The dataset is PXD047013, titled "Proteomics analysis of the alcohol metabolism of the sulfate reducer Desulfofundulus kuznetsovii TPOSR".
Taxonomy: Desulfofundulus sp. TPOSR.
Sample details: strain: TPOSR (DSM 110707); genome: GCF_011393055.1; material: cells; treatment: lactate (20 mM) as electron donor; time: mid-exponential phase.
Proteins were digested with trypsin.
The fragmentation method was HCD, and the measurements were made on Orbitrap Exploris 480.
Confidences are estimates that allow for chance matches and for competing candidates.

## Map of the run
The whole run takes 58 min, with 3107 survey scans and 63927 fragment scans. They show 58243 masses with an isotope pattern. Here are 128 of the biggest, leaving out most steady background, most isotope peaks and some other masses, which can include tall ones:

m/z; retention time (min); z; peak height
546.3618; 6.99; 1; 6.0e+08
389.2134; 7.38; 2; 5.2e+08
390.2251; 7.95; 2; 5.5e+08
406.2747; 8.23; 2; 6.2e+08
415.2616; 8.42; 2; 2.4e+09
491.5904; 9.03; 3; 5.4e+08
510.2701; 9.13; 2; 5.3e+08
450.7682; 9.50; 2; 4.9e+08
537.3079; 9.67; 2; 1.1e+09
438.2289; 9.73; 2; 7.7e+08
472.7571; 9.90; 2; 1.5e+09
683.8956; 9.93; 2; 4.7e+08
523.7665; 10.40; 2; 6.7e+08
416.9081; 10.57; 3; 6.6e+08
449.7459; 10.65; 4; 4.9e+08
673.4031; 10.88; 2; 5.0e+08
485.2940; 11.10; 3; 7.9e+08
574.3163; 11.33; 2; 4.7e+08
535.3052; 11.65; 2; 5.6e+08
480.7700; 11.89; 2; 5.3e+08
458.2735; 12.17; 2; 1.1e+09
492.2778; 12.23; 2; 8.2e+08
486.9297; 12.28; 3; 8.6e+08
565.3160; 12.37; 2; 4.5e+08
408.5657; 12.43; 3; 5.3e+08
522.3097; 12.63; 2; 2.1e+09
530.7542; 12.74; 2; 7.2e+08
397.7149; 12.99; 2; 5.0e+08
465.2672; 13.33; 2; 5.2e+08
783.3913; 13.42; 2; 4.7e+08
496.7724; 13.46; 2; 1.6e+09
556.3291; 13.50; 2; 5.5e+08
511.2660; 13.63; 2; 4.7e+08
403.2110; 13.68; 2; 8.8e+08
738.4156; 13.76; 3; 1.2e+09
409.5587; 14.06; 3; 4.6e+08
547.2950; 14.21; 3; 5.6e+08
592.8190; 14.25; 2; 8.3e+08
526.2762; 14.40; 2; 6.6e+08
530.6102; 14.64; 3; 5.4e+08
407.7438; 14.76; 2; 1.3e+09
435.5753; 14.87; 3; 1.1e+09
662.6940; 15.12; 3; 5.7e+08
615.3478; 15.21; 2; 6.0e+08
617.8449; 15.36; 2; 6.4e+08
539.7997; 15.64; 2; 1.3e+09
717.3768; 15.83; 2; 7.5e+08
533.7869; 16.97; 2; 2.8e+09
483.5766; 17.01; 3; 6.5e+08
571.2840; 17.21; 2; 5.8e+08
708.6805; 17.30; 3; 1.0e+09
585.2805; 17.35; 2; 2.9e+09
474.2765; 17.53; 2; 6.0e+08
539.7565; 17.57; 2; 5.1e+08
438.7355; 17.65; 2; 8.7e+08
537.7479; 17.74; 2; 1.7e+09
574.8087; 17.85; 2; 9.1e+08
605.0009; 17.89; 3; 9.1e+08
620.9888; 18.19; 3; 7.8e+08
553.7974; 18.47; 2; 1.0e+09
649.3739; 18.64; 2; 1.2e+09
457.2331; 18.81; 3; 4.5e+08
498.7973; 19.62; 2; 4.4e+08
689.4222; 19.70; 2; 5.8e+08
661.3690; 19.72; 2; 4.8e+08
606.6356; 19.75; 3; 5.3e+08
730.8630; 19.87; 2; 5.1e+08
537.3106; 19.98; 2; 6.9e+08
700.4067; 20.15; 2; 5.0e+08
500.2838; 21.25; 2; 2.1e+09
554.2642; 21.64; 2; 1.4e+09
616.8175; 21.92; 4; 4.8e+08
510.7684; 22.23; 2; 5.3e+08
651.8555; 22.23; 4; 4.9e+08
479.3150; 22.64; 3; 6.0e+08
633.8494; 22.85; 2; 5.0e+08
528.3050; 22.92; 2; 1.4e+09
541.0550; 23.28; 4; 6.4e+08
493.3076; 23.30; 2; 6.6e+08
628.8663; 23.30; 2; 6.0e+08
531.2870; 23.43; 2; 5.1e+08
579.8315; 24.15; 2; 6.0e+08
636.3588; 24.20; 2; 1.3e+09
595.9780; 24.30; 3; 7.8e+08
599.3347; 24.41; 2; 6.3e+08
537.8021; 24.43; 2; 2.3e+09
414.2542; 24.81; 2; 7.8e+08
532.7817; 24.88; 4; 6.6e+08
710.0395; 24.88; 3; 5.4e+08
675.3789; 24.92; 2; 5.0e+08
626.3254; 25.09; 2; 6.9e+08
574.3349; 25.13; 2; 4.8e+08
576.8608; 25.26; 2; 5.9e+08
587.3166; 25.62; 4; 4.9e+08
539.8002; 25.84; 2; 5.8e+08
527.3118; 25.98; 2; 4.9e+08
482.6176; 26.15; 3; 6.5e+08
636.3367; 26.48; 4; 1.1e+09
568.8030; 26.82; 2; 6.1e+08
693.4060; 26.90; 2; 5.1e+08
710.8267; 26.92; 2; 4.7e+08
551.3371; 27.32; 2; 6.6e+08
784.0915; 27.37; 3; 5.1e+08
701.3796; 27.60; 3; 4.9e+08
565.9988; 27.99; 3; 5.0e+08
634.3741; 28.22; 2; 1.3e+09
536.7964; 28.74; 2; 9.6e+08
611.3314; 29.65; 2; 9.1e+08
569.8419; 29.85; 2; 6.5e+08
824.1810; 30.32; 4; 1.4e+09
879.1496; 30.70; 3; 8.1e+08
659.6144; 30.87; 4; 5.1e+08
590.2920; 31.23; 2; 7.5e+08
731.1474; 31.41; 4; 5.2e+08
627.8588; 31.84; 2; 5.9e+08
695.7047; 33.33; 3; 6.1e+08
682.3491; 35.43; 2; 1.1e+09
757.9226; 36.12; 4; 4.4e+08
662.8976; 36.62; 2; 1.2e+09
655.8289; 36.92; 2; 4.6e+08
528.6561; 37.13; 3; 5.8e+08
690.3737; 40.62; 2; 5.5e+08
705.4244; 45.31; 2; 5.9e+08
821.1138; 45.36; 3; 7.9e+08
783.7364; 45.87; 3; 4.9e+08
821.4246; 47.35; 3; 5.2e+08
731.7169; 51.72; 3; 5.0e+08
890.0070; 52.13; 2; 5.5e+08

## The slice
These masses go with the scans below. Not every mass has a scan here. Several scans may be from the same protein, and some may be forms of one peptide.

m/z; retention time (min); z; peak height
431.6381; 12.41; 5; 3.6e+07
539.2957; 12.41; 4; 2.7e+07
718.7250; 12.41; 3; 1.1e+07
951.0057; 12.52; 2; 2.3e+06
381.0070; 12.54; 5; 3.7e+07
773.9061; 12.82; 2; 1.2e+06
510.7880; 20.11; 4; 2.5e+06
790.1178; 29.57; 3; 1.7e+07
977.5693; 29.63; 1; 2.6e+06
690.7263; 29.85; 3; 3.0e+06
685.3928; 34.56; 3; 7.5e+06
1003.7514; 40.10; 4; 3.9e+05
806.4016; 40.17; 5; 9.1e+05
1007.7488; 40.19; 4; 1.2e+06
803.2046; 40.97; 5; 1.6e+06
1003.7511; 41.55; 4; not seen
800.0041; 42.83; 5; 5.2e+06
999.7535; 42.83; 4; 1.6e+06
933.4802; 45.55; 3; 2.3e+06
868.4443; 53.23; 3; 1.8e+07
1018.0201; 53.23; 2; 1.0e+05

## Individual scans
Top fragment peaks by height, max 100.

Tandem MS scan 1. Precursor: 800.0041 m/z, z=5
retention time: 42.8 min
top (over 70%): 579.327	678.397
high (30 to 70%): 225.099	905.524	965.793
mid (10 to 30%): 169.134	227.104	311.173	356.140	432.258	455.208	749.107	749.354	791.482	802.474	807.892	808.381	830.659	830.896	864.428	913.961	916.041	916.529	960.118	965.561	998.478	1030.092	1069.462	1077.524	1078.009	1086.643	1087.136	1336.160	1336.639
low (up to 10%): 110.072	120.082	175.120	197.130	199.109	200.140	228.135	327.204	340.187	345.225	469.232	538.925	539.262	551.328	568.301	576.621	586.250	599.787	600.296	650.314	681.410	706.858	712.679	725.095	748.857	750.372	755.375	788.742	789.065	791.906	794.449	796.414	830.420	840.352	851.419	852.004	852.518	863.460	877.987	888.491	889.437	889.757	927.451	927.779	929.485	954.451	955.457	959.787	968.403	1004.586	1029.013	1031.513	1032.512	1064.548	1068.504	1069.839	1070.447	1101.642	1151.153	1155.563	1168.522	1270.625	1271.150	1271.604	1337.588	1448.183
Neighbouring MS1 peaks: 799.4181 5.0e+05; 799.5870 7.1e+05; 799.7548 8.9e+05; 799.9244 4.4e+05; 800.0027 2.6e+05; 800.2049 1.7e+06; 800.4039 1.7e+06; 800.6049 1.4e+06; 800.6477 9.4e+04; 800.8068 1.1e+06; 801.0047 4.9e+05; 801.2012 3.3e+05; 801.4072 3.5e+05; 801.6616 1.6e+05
Matched peaks:
| m/z | ion |
|---|---|
| 110.072 | Imm-H |
| 120.082 | Imm-F |
| 169.134 | internal-PV-CO |
| 175.120 | y1 |
| 197.130 | internal-PV |
| 200.140 | internal-NL-CO |
| 225.099 | b2 |
| 228.135 | internal-NL |
| 311.173 | internal-PVN |
| 327.204 | internal-VNL |
| 345.225 | y3 |
| 356.140 | b3 |
| 432.258 | y4 |
| 455.208 | b4 |
| 538.925 | b15+++ |
| 539.262 | b15+++ 13C |
| 551.328 | y10++ |
| 576.621 | b16+++ |
| 579.327 | y5 |
| 586.250 | b5 |
| 599.787 | b11++ |
| 650.314 | b12++ |
| 678.397 | y6 |
| 706.858 | b13++ |
| 750.372 | b14++ |
| 755.375 | b21+++ |
| 791.482 | y7 |
| 807.892 | b15++ |
| 864.428 | b16++ |
| 888.491 | y8-NH3 |
| 889.437 | b25+++ |
| 905.524 | y8 |
| 913.961 | b17++ |
| 927.451 | b26+++ |
| 927.779 | b26+++ 13C |
| 965.793 | b27+++ |
| 1004.586 | y9 |
| 1101.642 | y10 |
| 1448.183 | b27++ |
Interpretation: SHMVMPHGIHATISDLVTQAHVGMDNDPVNLVFSAVR 0.99

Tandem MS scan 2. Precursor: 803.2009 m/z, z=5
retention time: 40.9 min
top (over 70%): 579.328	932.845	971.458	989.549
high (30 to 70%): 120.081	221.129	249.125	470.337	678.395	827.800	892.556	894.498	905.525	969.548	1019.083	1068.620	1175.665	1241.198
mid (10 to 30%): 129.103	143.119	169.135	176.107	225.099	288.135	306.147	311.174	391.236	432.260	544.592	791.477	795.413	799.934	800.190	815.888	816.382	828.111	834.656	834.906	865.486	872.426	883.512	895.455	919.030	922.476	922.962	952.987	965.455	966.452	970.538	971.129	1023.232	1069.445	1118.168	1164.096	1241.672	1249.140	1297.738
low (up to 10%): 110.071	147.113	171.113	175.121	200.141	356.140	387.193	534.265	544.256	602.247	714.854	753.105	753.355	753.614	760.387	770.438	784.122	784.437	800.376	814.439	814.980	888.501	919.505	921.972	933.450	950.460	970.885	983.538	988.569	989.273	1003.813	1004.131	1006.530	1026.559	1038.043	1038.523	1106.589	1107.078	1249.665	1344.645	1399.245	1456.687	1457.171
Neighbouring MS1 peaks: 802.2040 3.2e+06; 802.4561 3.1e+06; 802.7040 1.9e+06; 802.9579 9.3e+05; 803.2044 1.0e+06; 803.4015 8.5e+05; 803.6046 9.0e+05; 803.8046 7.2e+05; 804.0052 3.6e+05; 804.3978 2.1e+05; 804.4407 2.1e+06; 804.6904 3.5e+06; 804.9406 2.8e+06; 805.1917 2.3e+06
Relative to scan 1, this peptide measures about 15.98 Da heavier. Shared peaks include that scan's b2, b3, y1, y4, y5, y6, y7 and y8. Moved by the same mass, divided by the ion's charge: scan 1's b5 to 602.247, b13++ to 714.854, b15++ to 815.888, b15+++ to 544.256, b16++ to 872.426.
Matched peaks:
| m/z | ion |
|---|---|
| 110.071 | Imm-H |
| 120.081 | Imm-F |
| 175.121 | y1 |
| 225.099 | b2 |
| 288.135 | internal-FSA-H2O |
| 306.147 | internal-FSA |
| 311.174 | internal-PVN |
| 356.140 | b3 |
| 432.260 | y4 |
| 544.256 | b15+++ |
| 544.592 | b15+++ 13C |
| 579.328 | y5 |
| 602.247 | b5 |
| 678.395 | y6 |
| 714.854 | b13++ |
| 791.477 | y7 |
| 815.888 | b15++ |
| 872.426 | b16++ |
| 888.501 | y8-NH3 |
| 905.525 | y8 |
| 921.972 | b17++ |
| 922.476 | b17++ 13C |
| 971.129 | b27+++ |
| 971.458 | b27+++ 13C |
| 1249.140 | y23++ |
Interpretation: SHMVM[+15.9949]PHGIHATISDLVTQAHVGMDNDPVNLVFSAVR 0.75 / SHM[+15.9949]VMPHGIHATISDLVTQAHVGMDNDPVNLVFSAVR 0.15
Too few site-determining ions to place the modification firmly.

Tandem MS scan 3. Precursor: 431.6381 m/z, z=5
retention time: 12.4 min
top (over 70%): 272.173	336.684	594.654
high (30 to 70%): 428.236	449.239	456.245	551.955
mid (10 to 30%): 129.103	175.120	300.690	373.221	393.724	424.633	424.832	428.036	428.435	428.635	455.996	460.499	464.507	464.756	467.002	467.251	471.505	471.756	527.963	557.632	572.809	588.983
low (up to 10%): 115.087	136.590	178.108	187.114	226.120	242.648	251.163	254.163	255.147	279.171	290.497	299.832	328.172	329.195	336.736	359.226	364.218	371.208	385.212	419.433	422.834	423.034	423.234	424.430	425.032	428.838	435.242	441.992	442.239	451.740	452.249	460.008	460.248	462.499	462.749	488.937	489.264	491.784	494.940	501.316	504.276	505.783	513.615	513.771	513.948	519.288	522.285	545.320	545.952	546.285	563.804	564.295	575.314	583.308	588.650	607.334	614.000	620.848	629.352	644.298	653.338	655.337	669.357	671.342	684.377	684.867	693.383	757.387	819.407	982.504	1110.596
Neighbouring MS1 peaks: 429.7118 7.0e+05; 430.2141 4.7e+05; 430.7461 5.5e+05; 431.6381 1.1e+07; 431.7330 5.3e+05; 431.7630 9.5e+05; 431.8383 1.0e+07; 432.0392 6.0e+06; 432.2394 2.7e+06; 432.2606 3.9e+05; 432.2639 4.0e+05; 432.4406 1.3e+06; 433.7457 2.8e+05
Matched peaks:
| m/z | ion |
|---|---|
| 136.590 | y2++ |
| 175.120 | y1 |
| 178.108 | y3-H2O++ |
| 187.114 | y3++ |
| 226.120 | internal-PQ |
| 242.648 | y4-NH3++ |
| 251.163 | y4++ |
| 254.163 | b2 |
| 255.147 | y2-NH3 |
| 272.173 | y2 |
| 279.171 | b4++ |
| 299.832 | b7+++ |
| 328.172 | b5-NH3++ |
| 336.684 | b5++ |
| 371.208 | b9+++ |
| 373.221 | y3 |
| 385.212 | b6++ |
| 428.036 | prec-H2O^5 |
| 428.236 | prec-NH3^5 |
| 428.435 | prec-NH3^5 13C |
| 428.635 | prec-NH3^5 13C2 |
| 428.838 | prec-NH3^5 13C3 |
| 442.239 | internal-TSRP |
| 449.239 | b7++ |
| 452.249 | b11+++ |
| 494.940 | y13+++ |
| 501.316 | y4 |
| 505.783 | b8++ |
| 513.615 | b13+++ |
| 513.771 | y9-NH3++ |
| 513.948 | b13+++ 13C |
| 522.285 | y9++ |
| 551.955 | b14+++ |
| 563.804 | y10-H2O++ |
| 564.295 | y10-NH3++ |
| 572.809 | y10++ |
| 594.654 | b15+++ |
| 629.352 | y11++ |
| 655.337 | b5-NH3 |
| 669.357 | b11-NH3++ |
| 684.377 | y12-H2O++ |
| 684.867 | y12-NH3++ |
| 693.383 | y12++ |
Interpretation: PRFRDPQLTSRPSDKTPR 0.99

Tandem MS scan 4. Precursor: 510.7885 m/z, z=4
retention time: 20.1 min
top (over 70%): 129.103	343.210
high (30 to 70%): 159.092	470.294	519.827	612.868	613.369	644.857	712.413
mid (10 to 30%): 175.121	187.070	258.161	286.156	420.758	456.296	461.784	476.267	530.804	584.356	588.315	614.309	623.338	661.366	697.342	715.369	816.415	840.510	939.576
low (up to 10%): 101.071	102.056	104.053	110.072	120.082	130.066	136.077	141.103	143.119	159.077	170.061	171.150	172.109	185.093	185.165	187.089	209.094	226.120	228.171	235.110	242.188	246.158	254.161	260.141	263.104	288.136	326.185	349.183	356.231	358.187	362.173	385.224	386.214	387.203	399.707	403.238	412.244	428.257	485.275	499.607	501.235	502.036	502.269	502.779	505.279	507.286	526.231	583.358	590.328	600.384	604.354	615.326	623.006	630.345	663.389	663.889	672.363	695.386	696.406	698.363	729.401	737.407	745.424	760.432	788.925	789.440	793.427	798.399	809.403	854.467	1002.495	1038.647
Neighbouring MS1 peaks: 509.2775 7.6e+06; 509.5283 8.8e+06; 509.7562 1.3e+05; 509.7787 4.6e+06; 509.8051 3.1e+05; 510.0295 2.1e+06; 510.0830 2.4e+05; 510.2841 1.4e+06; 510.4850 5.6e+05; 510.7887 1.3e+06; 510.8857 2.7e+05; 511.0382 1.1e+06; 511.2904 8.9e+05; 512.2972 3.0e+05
Matched peaks:
| m/z | ion |
|---|---|
| 101.071 | Imm-Q |
| 102.056 | Imm-E |
| 141.103 | b3-H2O++ |
| 159.092 | Imm-W |
| 172.109 | y3++ |
| 175.121 | y1 |
| 228.171 | internal-VK |
| 242.188 | b2 |
| 246.158 | y2 |
| 258.161 | internal-WV-CO |
| 260.141 | internal-TW-CO |
| 286.156 | internal-WV |
| 288.136 | internal-TW |
| 326.185 | y3-NH3 |
| 343.210 | y3 |
| 349.183 | b7-H2O++ |
| 356.231 | internal-VKQ |
| 358.187 | b7++ |
| 385.224 | internal-WVV |
| 387.203 | internal-TWV |
| 399.707 | b8-H2O++ |
| 412.244 | y7-NH3++ |
| 420.758 | y7++ |
| 428.257 | b4 |
| 456.296 | y4 |
| 461.784 | y8-NH3++ |
| 470.294 | y8++ |
| 485.275 | b5 |
| 519.827 | y9++ |
| 584.356 | y5 |
| 604.354 | y10-NH3++ |
| 612.868 | y10++ |
| 613.369 | y10++ 13C |
| 663.389 | y11++ |
| 663.889 | y11++ 13C |
| 695.386 | y6-NH3 |
| 712.413 | y6 |
| 715.369 | b7 |
| 798.399 | b8-H2O |
| 816.415 | b8 |
| 840.510 | y7 |
| 939.576 | y8 |
| 1002.495 | b9 |
| 1038.647 | y9 |
Interpretation: LKGEGE[+14.0157]STWVVKQQIPAR 0.80

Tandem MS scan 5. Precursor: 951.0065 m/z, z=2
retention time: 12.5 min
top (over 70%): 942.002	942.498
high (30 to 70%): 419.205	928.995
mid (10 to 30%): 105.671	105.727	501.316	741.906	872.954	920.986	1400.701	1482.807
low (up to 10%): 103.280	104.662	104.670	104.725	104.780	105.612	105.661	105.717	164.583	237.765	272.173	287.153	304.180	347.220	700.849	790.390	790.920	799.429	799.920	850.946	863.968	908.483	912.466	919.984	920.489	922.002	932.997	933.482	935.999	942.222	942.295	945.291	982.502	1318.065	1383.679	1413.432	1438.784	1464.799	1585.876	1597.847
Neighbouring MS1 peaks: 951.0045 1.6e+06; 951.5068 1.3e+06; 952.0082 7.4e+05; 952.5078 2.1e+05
Matched peaks:
| m/z | ion |
|---|---|
| 272.173 | y2 |
| 287.153 | b2-NH3 |
| 304.180 | b2 |
| 419.205 | b3 |
| 501.316 | y4 |
| 700.849 | b12++ |
| 741.906 | y13++ |
| 790.920 | y14-NH3++ |
| 799.429 | y14++ |
| 942.002 | prec-H2O++ |
| 942.498 | prec-NH3++ |
| 1383.679 | b12-NH3 |
| 1400.701 | b12 |
| 1464.799 | y13-H2O |
| 1482.807 | y13 |
| 1597.847 | y14 |
Interpretation: FRDPQLTSRPSDKTPR 0.90

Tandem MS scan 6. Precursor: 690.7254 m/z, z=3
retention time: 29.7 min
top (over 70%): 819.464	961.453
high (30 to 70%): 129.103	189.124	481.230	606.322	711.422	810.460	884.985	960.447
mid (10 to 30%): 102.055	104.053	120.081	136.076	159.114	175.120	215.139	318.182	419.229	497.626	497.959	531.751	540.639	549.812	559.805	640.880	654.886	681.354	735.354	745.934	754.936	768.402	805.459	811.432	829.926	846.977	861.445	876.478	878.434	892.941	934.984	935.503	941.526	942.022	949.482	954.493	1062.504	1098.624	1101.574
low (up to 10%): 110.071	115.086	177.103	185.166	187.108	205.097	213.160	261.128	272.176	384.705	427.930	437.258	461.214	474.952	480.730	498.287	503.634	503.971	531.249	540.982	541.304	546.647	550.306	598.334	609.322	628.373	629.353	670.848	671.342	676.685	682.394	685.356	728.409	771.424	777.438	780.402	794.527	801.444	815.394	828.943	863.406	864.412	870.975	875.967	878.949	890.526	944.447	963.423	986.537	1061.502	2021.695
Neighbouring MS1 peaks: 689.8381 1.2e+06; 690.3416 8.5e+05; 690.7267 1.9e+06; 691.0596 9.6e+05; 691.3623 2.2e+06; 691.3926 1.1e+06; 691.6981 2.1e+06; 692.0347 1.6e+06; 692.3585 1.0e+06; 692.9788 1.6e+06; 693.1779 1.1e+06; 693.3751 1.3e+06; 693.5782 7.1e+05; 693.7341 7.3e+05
Matched peaks:
| m/z | ion |
|---|---|
| 102.055 | Imm-E |
| 104.053 | Imm-M |
| 110.071 | Imm-H |
| 189.124 | y2 |
| 541.304 | b10-NH3++ |
| 549.812 | b10++ |
| 598.334 | b11++ |
| 654.886 | b12++ |
| 671.342 | internal-PLLSEM |
| 711.422 | b13++ |
| 745.934 | b14-H2O++ |
| 754.936 | b14++ |
| 810.460 | b15-H2O++ |
| 819.464 | b15++ |
| 875.967 | b16-H2O++ |
| 876.478 | b16-NH3++ |
| 884.985 | b16++ |
| 941.526 | b17++ |
| 942.022 | b17++ 13C |
| 1098.624 | b10 |
Interpretation: KVNIVVHGHNPLLSEMIVA 0.90

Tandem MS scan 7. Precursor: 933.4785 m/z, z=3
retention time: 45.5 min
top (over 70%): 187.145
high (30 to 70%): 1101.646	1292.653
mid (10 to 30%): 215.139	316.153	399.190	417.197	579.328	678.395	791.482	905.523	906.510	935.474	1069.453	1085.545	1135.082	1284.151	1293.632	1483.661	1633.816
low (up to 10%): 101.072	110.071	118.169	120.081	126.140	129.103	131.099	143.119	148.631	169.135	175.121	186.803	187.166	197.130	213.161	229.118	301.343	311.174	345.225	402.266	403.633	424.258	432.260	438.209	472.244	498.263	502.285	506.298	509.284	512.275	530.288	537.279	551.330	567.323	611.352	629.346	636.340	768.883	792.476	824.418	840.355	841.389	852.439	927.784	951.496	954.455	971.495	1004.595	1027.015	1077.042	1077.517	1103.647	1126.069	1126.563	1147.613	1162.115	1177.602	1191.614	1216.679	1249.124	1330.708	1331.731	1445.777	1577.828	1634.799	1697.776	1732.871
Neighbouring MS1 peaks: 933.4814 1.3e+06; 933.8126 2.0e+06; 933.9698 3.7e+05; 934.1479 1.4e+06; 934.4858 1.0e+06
Against scan 1, the neutral mass is about 1197.57 Da lighter. Shared peaks include that scan's y4, y5, y6, y7, y8, y9, y10 and y10++.
Matched peaks:
| m/z | ion |
|---|---|
| 101.072 | Imm-Q |
| 110.071 | Imm-H |
| 120.081 | Imm-F |
| 175.121 | y1 |
| 187.145 | a2 |
| 197.130 | b2-H2O |
| 213.161 | internal-LV |
| 215.139 | b2 |
| 229.118 | internal-DL |
| 311.174 | internal-PVN |
| 316.153 | internal-ISD |
| 345.225 | y3 |
| 399.190 | b4-H2O |
| 417.197 | b4 |
| 424.258 | internal-PVNL |
| 432.260 | y4 |
| 438.209 | internal-TQAH |
| 512.275 | b5-H2O |
| 530.288 | b5 |
| 551.330 | y10++ |
| 579.328 | y5 |
| 611.352 | b6-H2O |
| 629.346 | b6 |
| 678.395 | y6 |
| 791.482 | y7 |
| 905.523 | y8 |
| 935.474 | y17++ |
| 1004.595 | y9 |
| 1077.042 | y20-NH3++ |
| 1085.545 | y20++ |
| 1101.646 | y10 |
| 1126.069 | y21-H2O++ |
| 1126.563 | y21-NH3++ |
| 1135.082 | y21++ |
| 1147.613 | b11-H2O |
| 1191.614 | y22++ |
| 1216.679 | y11 |
| 1249.124 | y23++ |
| 1284.151 | y24-NH3++ |
| 1292.653 | y24++ |
| 1330.708 | y12 |
| 1633.816 | y15 |
| 1697.776 | b16 |
| 1732.871 | y16 |
Interpretation: TISDLVTQAHVGMDNDPVNLVFSAVR 0.99

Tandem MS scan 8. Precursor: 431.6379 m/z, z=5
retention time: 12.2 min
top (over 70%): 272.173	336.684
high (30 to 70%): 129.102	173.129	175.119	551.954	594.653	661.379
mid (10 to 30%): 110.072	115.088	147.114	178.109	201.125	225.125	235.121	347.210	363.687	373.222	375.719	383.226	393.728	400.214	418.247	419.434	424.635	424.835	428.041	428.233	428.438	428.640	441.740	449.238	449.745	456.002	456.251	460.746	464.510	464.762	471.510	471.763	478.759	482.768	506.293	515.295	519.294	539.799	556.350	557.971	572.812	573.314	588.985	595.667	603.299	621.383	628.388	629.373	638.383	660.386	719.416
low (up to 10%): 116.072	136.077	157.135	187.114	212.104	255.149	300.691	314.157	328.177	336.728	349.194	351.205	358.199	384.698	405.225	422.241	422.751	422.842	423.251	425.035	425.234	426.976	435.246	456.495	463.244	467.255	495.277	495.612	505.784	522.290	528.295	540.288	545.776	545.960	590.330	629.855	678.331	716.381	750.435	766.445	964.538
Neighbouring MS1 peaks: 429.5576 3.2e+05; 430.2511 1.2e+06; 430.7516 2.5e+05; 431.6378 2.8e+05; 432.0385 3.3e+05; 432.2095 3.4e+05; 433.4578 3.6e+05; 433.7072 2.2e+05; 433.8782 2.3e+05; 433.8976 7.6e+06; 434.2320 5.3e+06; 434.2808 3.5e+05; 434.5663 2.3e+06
The same precursor as scan 3 and at about the same time. Recurring here: scan 3's b14+++, b15+++, y1, y2, y3, y3++, y9++ and y10++.
Matched peaks:
| m/z | ion |
|---|---|
| 175.119 | y1 |
| 178.109 | y3-H2O++ |
| 187.114 | y3++ |
| 255.149 | y2-NH3 |
| 272.173 | y2 |
| 336.684 | b5++ |
| 373.222 | y3 |
| 383.226 | b3-H2O |
| 400.214 | b10+++ |
| 428.041 | prec-H2O^5 |
| 428.233 | prec-NH3^5 |
| 449.238 | b7++ |
| 478.759 | y8++ |
| 505.784 | b8++ |
| 522.290 | y9++ |
| 551.954 | b14+++ |
| 572.812 | y10++ |
| 573.314 | y10++ 13C |
| 594.653 | b15+++ |
Interpretation: PRFRDPQLTSRPSDKTPR 0.99

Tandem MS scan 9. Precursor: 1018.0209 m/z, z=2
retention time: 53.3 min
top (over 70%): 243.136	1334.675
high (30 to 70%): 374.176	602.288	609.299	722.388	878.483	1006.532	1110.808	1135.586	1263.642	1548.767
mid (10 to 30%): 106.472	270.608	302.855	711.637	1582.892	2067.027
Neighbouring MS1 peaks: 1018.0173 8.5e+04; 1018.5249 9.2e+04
Matched peaks:
| m/z | ion |
|---|---|
| 243.136 | b2 |
| 374.176 | b3 |
| 602.288 | b5 |
| 609.299 | y5 |
| 722.388 | y6 |
| 878.483 | y8 |
| 1006.532 | y9 |
| 1135.586 | y10 |
| 1263.642 | y11 |
| 1334.675 | y12 |
| 1548.767 | y14 |
Interpretation: LEMIDVAQEQGVITAFDR 0.99

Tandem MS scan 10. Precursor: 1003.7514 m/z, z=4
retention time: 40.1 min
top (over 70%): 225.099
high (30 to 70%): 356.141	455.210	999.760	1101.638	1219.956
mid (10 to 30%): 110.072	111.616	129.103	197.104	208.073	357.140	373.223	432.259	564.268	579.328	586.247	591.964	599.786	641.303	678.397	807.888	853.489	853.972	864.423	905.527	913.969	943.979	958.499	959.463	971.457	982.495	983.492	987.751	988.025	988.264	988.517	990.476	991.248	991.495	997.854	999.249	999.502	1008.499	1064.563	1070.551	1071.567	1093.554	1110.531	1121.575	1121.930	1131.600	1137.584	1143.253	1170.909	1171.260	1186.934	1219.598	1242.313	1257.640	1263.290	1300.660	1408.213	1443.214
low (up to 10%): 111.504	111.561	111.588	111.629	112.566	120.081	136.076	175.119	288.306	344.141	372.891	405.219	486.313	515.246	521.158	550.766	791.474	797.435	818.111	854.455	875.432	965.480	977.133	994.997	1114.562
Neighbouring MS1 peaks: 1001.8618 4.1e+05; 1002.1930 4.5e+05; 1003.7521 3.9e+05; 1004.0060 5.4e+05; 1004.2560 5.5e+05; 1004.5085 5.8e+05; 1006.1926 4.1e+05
Relative to scan 1, the neutral mass is about 15.99 Da heavier. The peaks in common include scan 1's b17++, y1, y4, y5, y6, y7, y8 and y10.
Matched peaks:
| m/z | ion |
|---|---|
| 110.072 | Imm-H |
| 120.081 | Imm-F |
| 175.119 | y1 |
| 197.104 | a2 |
| 225.099 | b2 |
| 356.141 | b3 |
| 432.259 | y4 |
| 455.210 | b4 |
| 564.268 | b10++ |
| 579.328 | y5 |
| 586.247 | b5 |
| 599.786 | b11++ |
| 641.303 | b12-H2O++ |
| 678.397 | y6 |
| 791.474 | y7 |
| 807.888 | b15++ |
| 864.423 | b16++ |
| 905.527 | y8 |
| 913.969 | b17++ |
| 987.751 | prec-CH4SO++++ |
| 990.476 | b9 |
| 999.249 | prec-H2O++++ |
| 999.502 | prec-NH3++++ |
| 999.760 | prec-NH3++++ 13C |
| 1093.554 | y20++ |
| 1101.638 | y10 |
| 1219.598 | y34+++ |
| 1263.290 | y35+++ |
| 1300.660 | y24++ |
| 1443.214 | y27++ |
Interpretation: SHMVMPHGIHATISDLVTQAHVGM[+15.9949]DNDPVNLVFSAVR 0.99

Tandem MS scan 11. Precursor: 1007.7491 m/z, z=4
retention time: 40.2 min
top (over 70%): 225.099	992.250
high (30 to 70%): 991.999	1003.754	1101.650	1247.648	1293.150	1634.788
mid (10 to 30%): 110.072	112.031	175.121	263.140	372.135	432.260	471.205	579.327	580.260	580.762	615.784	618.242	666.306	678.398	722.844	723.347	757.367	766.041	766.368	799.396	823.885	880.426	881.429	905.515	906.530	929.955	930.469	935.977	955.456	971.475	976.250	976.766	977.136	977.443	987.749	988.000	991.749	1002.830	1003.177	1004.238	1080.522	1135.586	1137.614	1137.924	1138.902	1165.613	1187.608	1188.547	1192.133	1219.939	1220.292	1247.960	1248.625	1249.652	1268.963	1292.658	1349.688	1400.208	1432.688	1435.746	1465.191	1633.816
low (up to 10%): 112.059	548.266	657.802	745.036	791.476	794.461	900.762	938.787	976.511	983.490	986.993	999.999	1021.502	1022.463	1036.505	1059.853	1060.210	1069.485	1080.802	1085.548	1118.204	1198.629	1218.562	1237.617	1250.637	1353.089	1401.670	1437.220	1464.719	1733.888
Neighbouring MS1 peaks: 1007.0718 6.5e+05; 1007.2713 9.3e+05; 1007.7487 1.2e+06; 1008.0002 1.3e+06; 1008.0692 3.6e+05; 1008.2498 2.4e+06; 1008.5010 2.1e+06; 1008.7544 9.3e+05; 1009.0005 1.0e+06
Compared with scan 10, the neutral mass is about 15.99 Da heavier. Shared peaks include scan 10's b2, y1, y4, y5, y6, y7, y8 and y10. Shifted by that mass: that scan's b3 to 372.135, b4 to 471.205.
Matched peaks:
| m/z | ion |
|---|---|
| 110.072 | Imm-H |
| 175.121 | y1 |
| 225.099 | b2 |
| 372.135 | b3 |
| 432.260 | y4 |
| 471.205 | b4 |
| 579.327 | y5 |
| 580.260 | b10++ |
| 580.762 | b10++ 13C |
| 615.784 | b11++ |
| 618.242 | b5 |
| 666.306 | b12++ |
| 678.398 | y6 |
| 722.844 | b13++ |
| 723.347 | b13++ 13C |
| 757.367 | b14-H2O++ |
| 766.041 | b21+++ |
| 766.368 | b14++ |
| 791.476 | y7 |
| 823.885 | b15++ |
| 880.426 | b16++ |
| 905.515 | y8 |
| 929.955 | b17++ |
| 971.475 | b18-H2O++ |
| 991.749 | prec-CH4SO++++ |
| 1002.830 | y28+++ |
| 1022.463 | b9 |
| 1085.548 | y20++ |
| 1101.650 | y10 |
| 1292.658 | y24++ |
| 1293.150 | y24++ 13C |
| 1633.816 | y15 |
Interpretation: SHM[+15.9949]VM[+15.9949]PHGIHATISDLVTQAHVGMDNDPVNLVFSAVR 0.99

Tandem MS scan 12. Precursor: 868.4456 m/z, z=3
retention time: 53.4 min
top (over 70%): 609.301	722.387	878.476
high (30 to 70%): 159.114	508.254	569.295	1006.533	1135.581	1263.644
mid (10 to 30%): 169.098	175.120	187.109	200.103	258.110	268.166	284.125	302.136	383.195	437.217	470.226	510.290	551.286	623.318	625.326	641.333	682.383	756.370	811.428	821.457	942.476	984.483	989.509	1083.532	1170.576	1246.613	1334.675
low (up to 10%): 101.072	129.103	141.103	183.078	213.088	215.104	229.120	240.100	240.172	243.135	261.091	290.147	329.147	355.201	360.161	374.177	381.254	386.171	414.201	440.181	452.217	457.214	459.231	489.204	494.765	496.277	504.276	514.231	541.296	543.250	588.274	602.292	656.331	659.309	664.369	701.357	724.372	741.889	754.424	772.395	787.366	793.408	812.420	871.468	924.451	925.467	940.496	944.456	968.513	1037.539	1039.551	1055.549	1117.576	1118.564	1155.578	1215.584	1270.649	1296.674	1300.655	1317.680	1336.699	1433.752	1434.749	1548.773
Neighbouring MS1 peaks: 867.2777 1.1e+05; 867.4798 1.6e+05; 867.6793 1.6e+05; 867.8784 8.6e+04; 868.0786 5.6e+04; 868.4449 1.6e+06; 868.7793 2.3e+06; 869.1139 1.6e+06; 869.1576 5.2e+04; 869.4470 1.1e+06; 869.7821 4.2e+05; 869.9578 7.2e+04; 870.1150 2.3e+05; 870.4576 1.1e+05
Compared with scan 9, this peptide measures about 568.29 Da heavier. The two peak together, so the shorter may have broken off the longer in the ion source. Recurring here: scan 9's y5, y6, y8, y9, y10, y11, y12 and y14. Moved by the same mass: scan 9's b2 to 811.428 (b8 here), b5 to 1170.576 (b11 here).
Matched peaks:
| m/z | ion |
|---|---|
| 101.072 | Imm-Q |
| 159.114 | a2 |
| 169.098 | b2-H2O |
| 175.120 | y1 |
| 187.109 | b2 |
| 200.103 | internal-AQ |
| 213.088 | internal-DP |
| 215.104 | internal-VD |
| 229.120 | internal-ID |
| 240.100 | internal-QE-H2O |
| 243.135 | internal-LE |
| 258.110 | internal-QE |
| 261.091 | internal-EM |
| 268.166 | internal-PAV |
| 284.125 | b3-H2O |
| 290.147 | y2 |
| 302.136 | b3 |
| 329.147 | internal-AQE |
| 360.161 | internal-MID |
| 374.177 | internal-LEM |
| 381.254 | internal-PAVL |
| 383.195 | internal-VDPA |
| 386.171 | internal-QEQ |
| 414.201 | internal-DVAQ |
| 437.217 | y3 |
| 452.217 | b5-H2O |
| 459.231 | internal-MIDV |
| 470.226 | b5 |
| 489.204 | internal-EMID |
| 494.765 | y9-H2O++ |
| 508.254 | y4 |
| 551.286 | b6-H2O |
| 569.295 | b6 |
| 609.301 | y5 |
| 623.318 | y11-H2O++ |
| 641.333 | internal-PAVLEM |
| 664.369 | b7-H2O |
| 682.383 | b7 |
| 722.387 | y6 |
| 793.408 | b8-H2O |
| 811.428 | b8 |
| 821.457 | y7 |
| 878.476 | y8 |
| 924.451 | b9-H2O |
| 989.509 | y9-NH3 |
| 1006.533 | y9 |
| 1037.539 | b10-H2O |
| 1055.549 | b10 |
| 1117.576 | y10-H2O |
| 1118.564 | y10-NH3 |
| 1135.581 | y10 |
| 1170.576 | b11 |
| 1246.613 | y11-NH3 |
| 1263.644 | y11 |
| 1334.675 | y12 |
| 1433.752 | y13 |
| 1434.749 | y13 13C |
| 1548.773 | y14 |
Interpretation: SVDPAVLEMIDVAQEQGVITAFDR 0.99

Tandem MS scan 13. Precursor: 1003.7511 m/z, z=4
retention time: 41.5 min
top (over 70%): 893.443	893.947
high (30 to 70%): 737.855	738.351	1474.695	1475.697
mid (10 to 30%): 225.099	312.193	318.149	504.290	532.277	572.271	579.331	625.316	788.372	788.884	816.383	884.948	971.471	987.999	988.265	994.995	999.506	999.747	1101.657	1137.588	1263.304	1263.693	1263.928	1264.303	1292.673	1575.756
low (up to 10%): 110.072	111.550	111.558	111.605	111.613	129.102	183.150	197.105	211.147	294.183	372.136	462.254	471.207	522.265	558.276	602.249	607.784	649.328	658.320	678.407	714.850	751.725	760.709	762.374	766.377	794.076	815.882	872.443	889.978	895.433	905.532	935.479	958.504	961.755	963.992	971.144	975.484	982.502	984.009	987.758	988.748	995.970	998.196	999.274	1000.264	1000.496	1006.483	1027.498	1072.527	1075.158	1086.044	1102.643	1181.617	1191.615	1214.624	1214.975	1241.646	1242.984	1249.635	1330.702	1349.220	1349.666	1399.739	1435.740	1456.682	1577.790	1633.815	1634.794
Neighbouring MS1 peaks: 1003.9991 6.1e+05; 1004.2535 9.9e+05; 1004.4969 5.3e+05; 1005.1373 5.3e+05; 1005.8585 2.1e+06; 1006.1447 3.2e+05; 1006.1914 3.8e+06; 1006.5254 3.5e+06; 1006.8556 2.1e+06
Same precursor as scan 10. A modification may sit on another residue here, which would move the fragments between the two sites. Shared peaks include that scan's b2, y5, y6, y8, y10 and y35+++.
Matched peaks:
| m/z | ion |
|---|---|
| 110.072 | Imm-H |
| 197.105 | a2 |
| 225.099 | b2 |
| 372.136 | b3 |
| 471.207 | b4 |
| 572.271 | b10++ |
| 579.331 | y5 |
| 602.249 | b5 |
| 607.784 | b11++ |
| 658.320 | b12++ |
| 678.407 | y6 |
| 714.850 | b13++ |
| 760.709 | b21+++ |
| 788.884 | y14++ |
| 815.882 | b15++ |
| 905.532 | y8 |
| 935.479 | y17++ |
| 987.758 | prec-CH4SO++++ |
| 999.506 | prec-NH3++++ |
| 1006.483 | b9 |
| 1027.498 | b19-H2O++ |
| 1101.657 | y10 |
| 1137.588 | y32+++ |
| 1191.615 | y22++ |
| 1263.304 | y35+++ |
| 1292.673 | y24++ |
| 1330.702 | y12 |
| 1349.220 | y25++ |
| 1399.739 | y26++ |
| 1633.815 | y15 |
Interpretation: SHM[+15.9949]VMPHGIHATISDLVTQAHVGMDNDPVNLVFSAVR 0.90

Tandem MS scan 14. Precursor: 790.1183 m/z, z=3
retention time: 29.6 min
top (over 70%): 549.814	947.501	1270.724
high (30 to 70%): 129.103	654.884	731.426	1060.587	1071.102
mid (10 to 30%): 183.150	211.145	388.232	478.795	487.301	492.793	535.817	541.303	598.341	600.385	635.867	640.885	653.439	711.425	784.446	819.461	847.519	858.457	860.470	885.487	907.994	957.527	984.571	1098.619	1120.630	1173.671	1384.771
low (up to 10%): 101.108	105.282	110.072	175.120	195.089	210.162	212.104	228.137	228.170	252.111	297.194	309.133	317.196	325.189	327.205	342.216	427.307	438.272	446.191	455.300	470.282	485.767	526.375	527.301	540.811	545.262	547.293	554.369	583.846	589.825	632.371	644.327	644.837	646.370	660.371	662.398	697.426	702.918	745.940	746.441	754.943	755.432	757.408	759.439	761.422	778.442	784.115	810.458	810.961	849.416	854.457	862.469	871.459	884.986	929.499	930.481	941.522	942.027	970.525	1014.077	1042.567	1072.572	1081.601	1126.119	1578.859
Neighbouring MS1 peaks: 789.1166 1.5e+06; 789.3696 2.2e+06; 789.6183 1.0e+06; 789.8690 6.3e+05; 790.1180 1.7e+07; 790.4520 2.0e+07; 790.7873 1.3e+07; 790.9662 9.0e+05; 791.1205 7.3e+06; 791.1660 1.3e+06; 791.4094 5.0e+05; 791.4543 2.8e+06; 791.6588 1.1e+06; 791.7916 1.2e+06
Compared with scan 6, this peptide measures about 298.18 Da heavier. The peaks in common include that scan's b10++, b11++, b12++, b13++, b14++, b15++, b16++ and b17++. Shifted by that mass: scan 6's y2 to 487.301 (y5 here).
Matched peaks:
| m/z | ion |
|---|---|
| 101.108 | a1 |
| 110.072 | Imm-H |
| 175.120 | y1 |
| 195.089 | internal-HG |
| 210.162 | b2-H2O |
| 211.145 | b2-NH3 |
| 212.104 | internal-NP |
| 228.137 | internal-NI |
| 228.170 | b2 |
| 252.111 | internal-HN |
| 309.133 | internal-GHN |
| 317.196 | y3 |
| 325.189 | b3-NH3 |
| 327.205 | internal-VNI |
| 342.216 | b3 |
| 388.232 | y4 |
| 427.307 | a4 |
| 438.272 | b4-NH3 |
| 446.191 | internal-HGHN |
| 455.300 | b4 |
| 487.301 | y5 |
| 492.793 | b9++ |
| 526.375 | a5 |
| 540.811 | b10-H2O++ |
| 541.303 | b10-NH3++ |
| 549.814 | b10++ |
| 554.369 | b5 |
| 589.825 | b11-NH3++ |
| 598.341 | b11++ |
| 600.385 | y6 |
| 635.867 | y12++ |
| 646.370 | b12-NH3++ |
| 653.439 | b6 |
| 654.884 | b12++ |
| 702.918 | b13-NH3++ |
| 711.425 | b13++ |
| 731.426 | y7 |
| 745.940 | b14-H2O++ |
| 746.441 | b14-H2O++ 13C |
| 754.943 | b14++ |
| 761.422 | y14++ |
| 784.115 | prec-H2O+++ |
| 784.446 | prec-NH3+++ |
| 810.458 | b15-H2O++ |
| 810.961 | b15-H2O++ 13C |
| 819.461 | b15++ |
| 847.519 | b8 |
| 858.457 | y16++ |
| 860.470 | y8 |
| 884.986 | b16++ |
| 885.487 | b16++ 13C |
| 907.994 | y17++ |
| 929.499 | y9-H2O |
| 930.481 | y9-NH3 |
| 941.522 | b17++ |
| 942.027 | b17++ 13C |
| 947.501 | y9 |
| 957.527 | y18++ |
| 984.571 | b9 |
| 1014.077 | y19++ |
| 1042.567 | y10-H2O |
| 1060.587 | y10 |
| 1081.601 | b10-NH3 |
| 1098.619 | b10 |
| 1120.630 | y21++ |
| 1173.671 | y11 |
| 1270.724 | y12 |
| 1384.771 | y13 |
| 1578.859 | y15 |
Interpretation: KVNIVVHGHNPLLSEMIVAAAR 0.99

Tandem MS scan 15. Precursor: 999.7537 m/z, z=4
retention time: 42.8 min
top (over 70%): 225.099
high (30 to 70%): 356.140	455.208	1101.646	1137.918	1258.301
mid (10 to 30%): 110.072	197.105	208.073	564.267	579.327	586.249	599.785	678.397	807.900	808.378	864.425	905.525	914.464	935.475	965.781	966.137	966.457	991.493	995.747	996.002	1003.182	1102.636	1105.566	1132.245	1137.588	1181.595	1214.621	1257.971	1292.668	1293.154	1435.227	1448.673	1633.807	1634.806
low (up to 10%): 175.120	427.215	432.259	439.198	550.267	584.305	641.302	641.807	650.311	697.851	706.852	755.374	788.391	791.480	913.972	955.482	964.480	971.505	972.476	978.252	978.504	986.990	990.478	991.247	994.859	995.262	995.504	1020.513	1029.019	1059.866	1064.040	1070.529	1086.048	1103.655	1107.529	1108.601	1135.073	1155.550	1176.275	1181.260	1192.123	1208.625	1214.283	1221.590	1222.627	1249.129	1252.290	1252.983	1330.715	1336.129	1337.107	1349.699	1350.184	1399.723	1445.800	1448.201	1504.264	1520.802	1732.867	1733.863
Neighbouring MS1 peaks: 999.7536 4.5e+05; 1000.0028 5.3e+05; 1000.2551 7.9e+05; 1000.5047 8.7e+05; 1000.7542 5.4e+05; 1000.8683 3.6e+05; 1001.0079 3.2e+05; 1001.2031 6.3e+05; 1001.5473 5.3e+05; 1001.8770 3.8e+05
Same neutral mass as scan 1, at another charge and at about the same time. Recurring here: scan 1's b27+++, y1, y4, y5, y6, y7, y8 and y10.
Matched peaks:
| m/z | ion |
|---|---|
| 110.072 | Imm-H |
| 175.120 | y1 |
| 197.105 | a2 |
| 225.099 | b2 |
| 356.140 | b3 |
| 427.215 | a4 |
| 432.259 | y4 |
| 439.198 | b8++ |
| 455.208 | b4 |
| 564.267 | b10++ |
| 579.327 | y5 |
| 586.249 | b5 |
| 599.785 | b11++ |
| 641.302 | b12-H2O++ |
| 641.807 | b12-H2O++ 13C |
| 650.311 | b12++ |
| 678.397 | y6 |
| 697.851 | b13-H2O++ |
| 706.852 | b13++ |
| 755.374 | b21+++ |
| 788.391 | b22+++ |
| 791.480 | y7 |
| 864.425 | b16++ |
| 905.525 | y8 |
| 913.972 | b17++ |
| 935.475 | y17++ |
| 955.482 | b18-H2O++ |
| 964.480 | b18++ |
| 965.781 | b27+++ |
| 990.478 | b9 |
| 995.262 | prec-H2O++++ |
| 995.504 | prec-NH3++++ |
| 995.747 | prec-NH3++++ 13C |
| 996.002 | prec-NH3++++ 13C2 |
| 1064.040 | b20++ |
| 1101.646 | y10 |
| 1135.073 | y21++ |
| 1137.588 | y32+++ |
| 1137.918 | y32+++ 13C |
| 1181.260 | y33+++ |
| 1181.595 | y33+++ 13C |
| 1214.283 | y34+++ |
| 1214.621 | y34+++ 13C |
| 1249.129 | y23++ |
| 1257.971 | y35+++ |
| 1258.301 | y35+++ 13C |
| 1292.668 | y24++ |
| 1330.715 | y12 |
| 1399.723 | y26++ |
| 1435.227 | y27++ |
| 1633.807 | y15 |
| 1634.806 | y15 13C |
| 1732.867 | y16 |
| 1733.863 | y16 13C |
Interpretation: SHMVMPHGIHATISDLVTQAHVGMDNDPVNLVFSAVR 0.99

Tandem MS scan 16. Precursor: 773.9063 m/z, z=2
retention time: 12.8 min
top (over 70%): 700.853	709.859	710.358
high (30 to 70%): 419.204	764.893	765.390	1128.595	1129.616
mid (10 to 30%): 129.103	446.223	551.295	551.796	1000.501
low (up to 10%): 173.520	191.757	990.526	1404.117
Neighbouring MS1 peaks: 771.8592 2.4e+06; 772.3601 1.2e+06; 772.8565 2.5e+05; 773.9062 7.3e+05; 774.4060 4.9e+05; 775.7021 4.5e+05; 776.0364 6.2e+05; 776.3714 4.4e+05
Relative to scan 5, the neutral mass is about 354.20 Da lighter. Shared peaks include scan 5's b3 and b12++. Shifted by that mass: that scan's y13 to 1128.595 (y10 here).
Matched peaks:
| m/z | ion |
|---|---|
| 129.103 | y1-H2O |
| 419.204 | b3 |
| 446.223 | y4 |
| 551.295 | b9++ |
| 551.796 | b9++ 13C |
| 700.853 | b12++ |
| 764.893 | prec-H2O++ |
| 765.390 | prec-NH3++ |
| 1128.595 | y10 |
Interpretation: FRDPQLTSRPSDK 0.90

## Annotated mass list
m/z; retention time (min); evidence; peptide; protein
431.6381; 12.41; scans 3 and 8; PRFRDPQLTSRPSDKTPR; Carbon monoxide dehydrogenase (A0A1M6DNC7)
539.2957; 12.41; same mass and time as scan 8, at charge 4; PRFRDPQLTSRPSDKTPR; Carbon monoxide dehydrogenase (A0A1M6DNC7)
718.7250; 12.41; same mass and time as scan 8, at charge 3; PRFRDPQLTSRPSDKTPR; Carbon monoxide dehydrogenase (A0A1M6DNC7)
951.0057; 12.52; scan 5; FRDPQLTSRPSDKTPR; Carbon monoxide dehydrogenase (A0A1M6DNC7)
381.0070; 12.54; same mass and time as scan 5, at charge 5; FRDPQLTSRPSDKTPR; Carbon monoxide dehydrogenase (A0A1M6DNC7)
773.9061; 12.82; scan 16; FRDPQLTSRPSDK; Carbon monoxide dehydrogenase (A0A1M6DNC7)
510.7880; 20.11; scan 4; LKGEGE[+14.0157]STWVVKQQIPAR (uncertain); Carbon monoxide dehydrogenase (A0A1M6DNC7), if the peptide is right
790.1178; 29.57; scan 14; KVNIVVHGHNPLLSEMIVAAAR; Carbon monoxide dehydrogenase (A0A1M6DNC7)
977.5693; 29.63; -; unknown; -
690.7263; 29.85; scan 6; KVNIVVHGHNPLLSEMIVA; Carbon monoxide dehydrogenase (A0A1M6DNC7)
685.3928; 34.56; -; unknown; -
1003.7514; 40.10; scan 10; SHMVMPHGIHATISDLVTQAHVGM[+15.9949]DNDPVNLVFSAVR; Carbon monoxide dehydrogenase (A0A1M6DNC7)
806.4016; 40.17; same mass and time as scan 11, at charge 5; SHM[+15.9949]VM[+15.9949]PHGIHATISDLVTQAHVGMDNDPVNLVFSAVR; Carbon monoxide dehydrogenase (A0A1M6DNC7)
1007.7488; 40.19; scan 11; SHM[+15.9949]VM[+15.9949]PHGIHATISDLVTQAHVGMDNDPVNLVFSAVR; Carbon monoxide dehydrogenase (A0A1M6DNC7)
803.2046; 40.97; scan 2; SHMVM[+15.9949]PHGIHATISDLVTQAHVGMDNDPVNLVFSAVR (site uncertain); Carbon monoxide dehydrogenase (A0A1M6DNC7)
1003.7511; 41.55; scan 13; SHM[+15.9949]VMPHGIHATISDLVTQAHVGMDNDPVNLVFSAVR; Carbon monoxide dehydrogenase (A0A1M6DNC7)
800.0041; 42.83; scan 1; SHMVMPHGIHATISDLVTQAHVGMDNDPVNLVFSAVR; Carbon monoxide dehydrogenase (A0A1M6DNC7)
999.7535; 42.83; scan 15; SHMVMPHGIHATISDLVTQAHVGMDNDPVNLVFSAVR; Carbon monoxide dehydrogenase (A0A1M6DNC7)
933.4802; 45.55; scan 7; TISDLVTQAHVGMDNDPVNLVFSAVR; Carbon monoxide dehydrogenase (A0A1M6DNC7)
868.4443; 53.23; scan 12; SVDPAVLEMIDVAQEQGVITAFDR; Carbon monoxide dehydrogenase (A0A1M6DNC7)
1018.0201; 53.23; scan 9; LEMIDVAQEQGVITAFDR; Carbon monoxide dehydrogenase (A0A1M6DNC7)

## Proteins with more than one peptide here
- Scans 1, 2, 3, 5, 6, 7, 8, 9, 10, 11, 12, 13, 14, 15 and 16: 9 peptides of Carbon monoxide dehydrogenase (SAMN02745219_00981, A0A1M6DNC7, Desulfofundulus thermosubterraneus). These scans cover residues 2-19, 29-52, 201-237 and 276-297 of its 673 residues. Scan 4 may belong here too.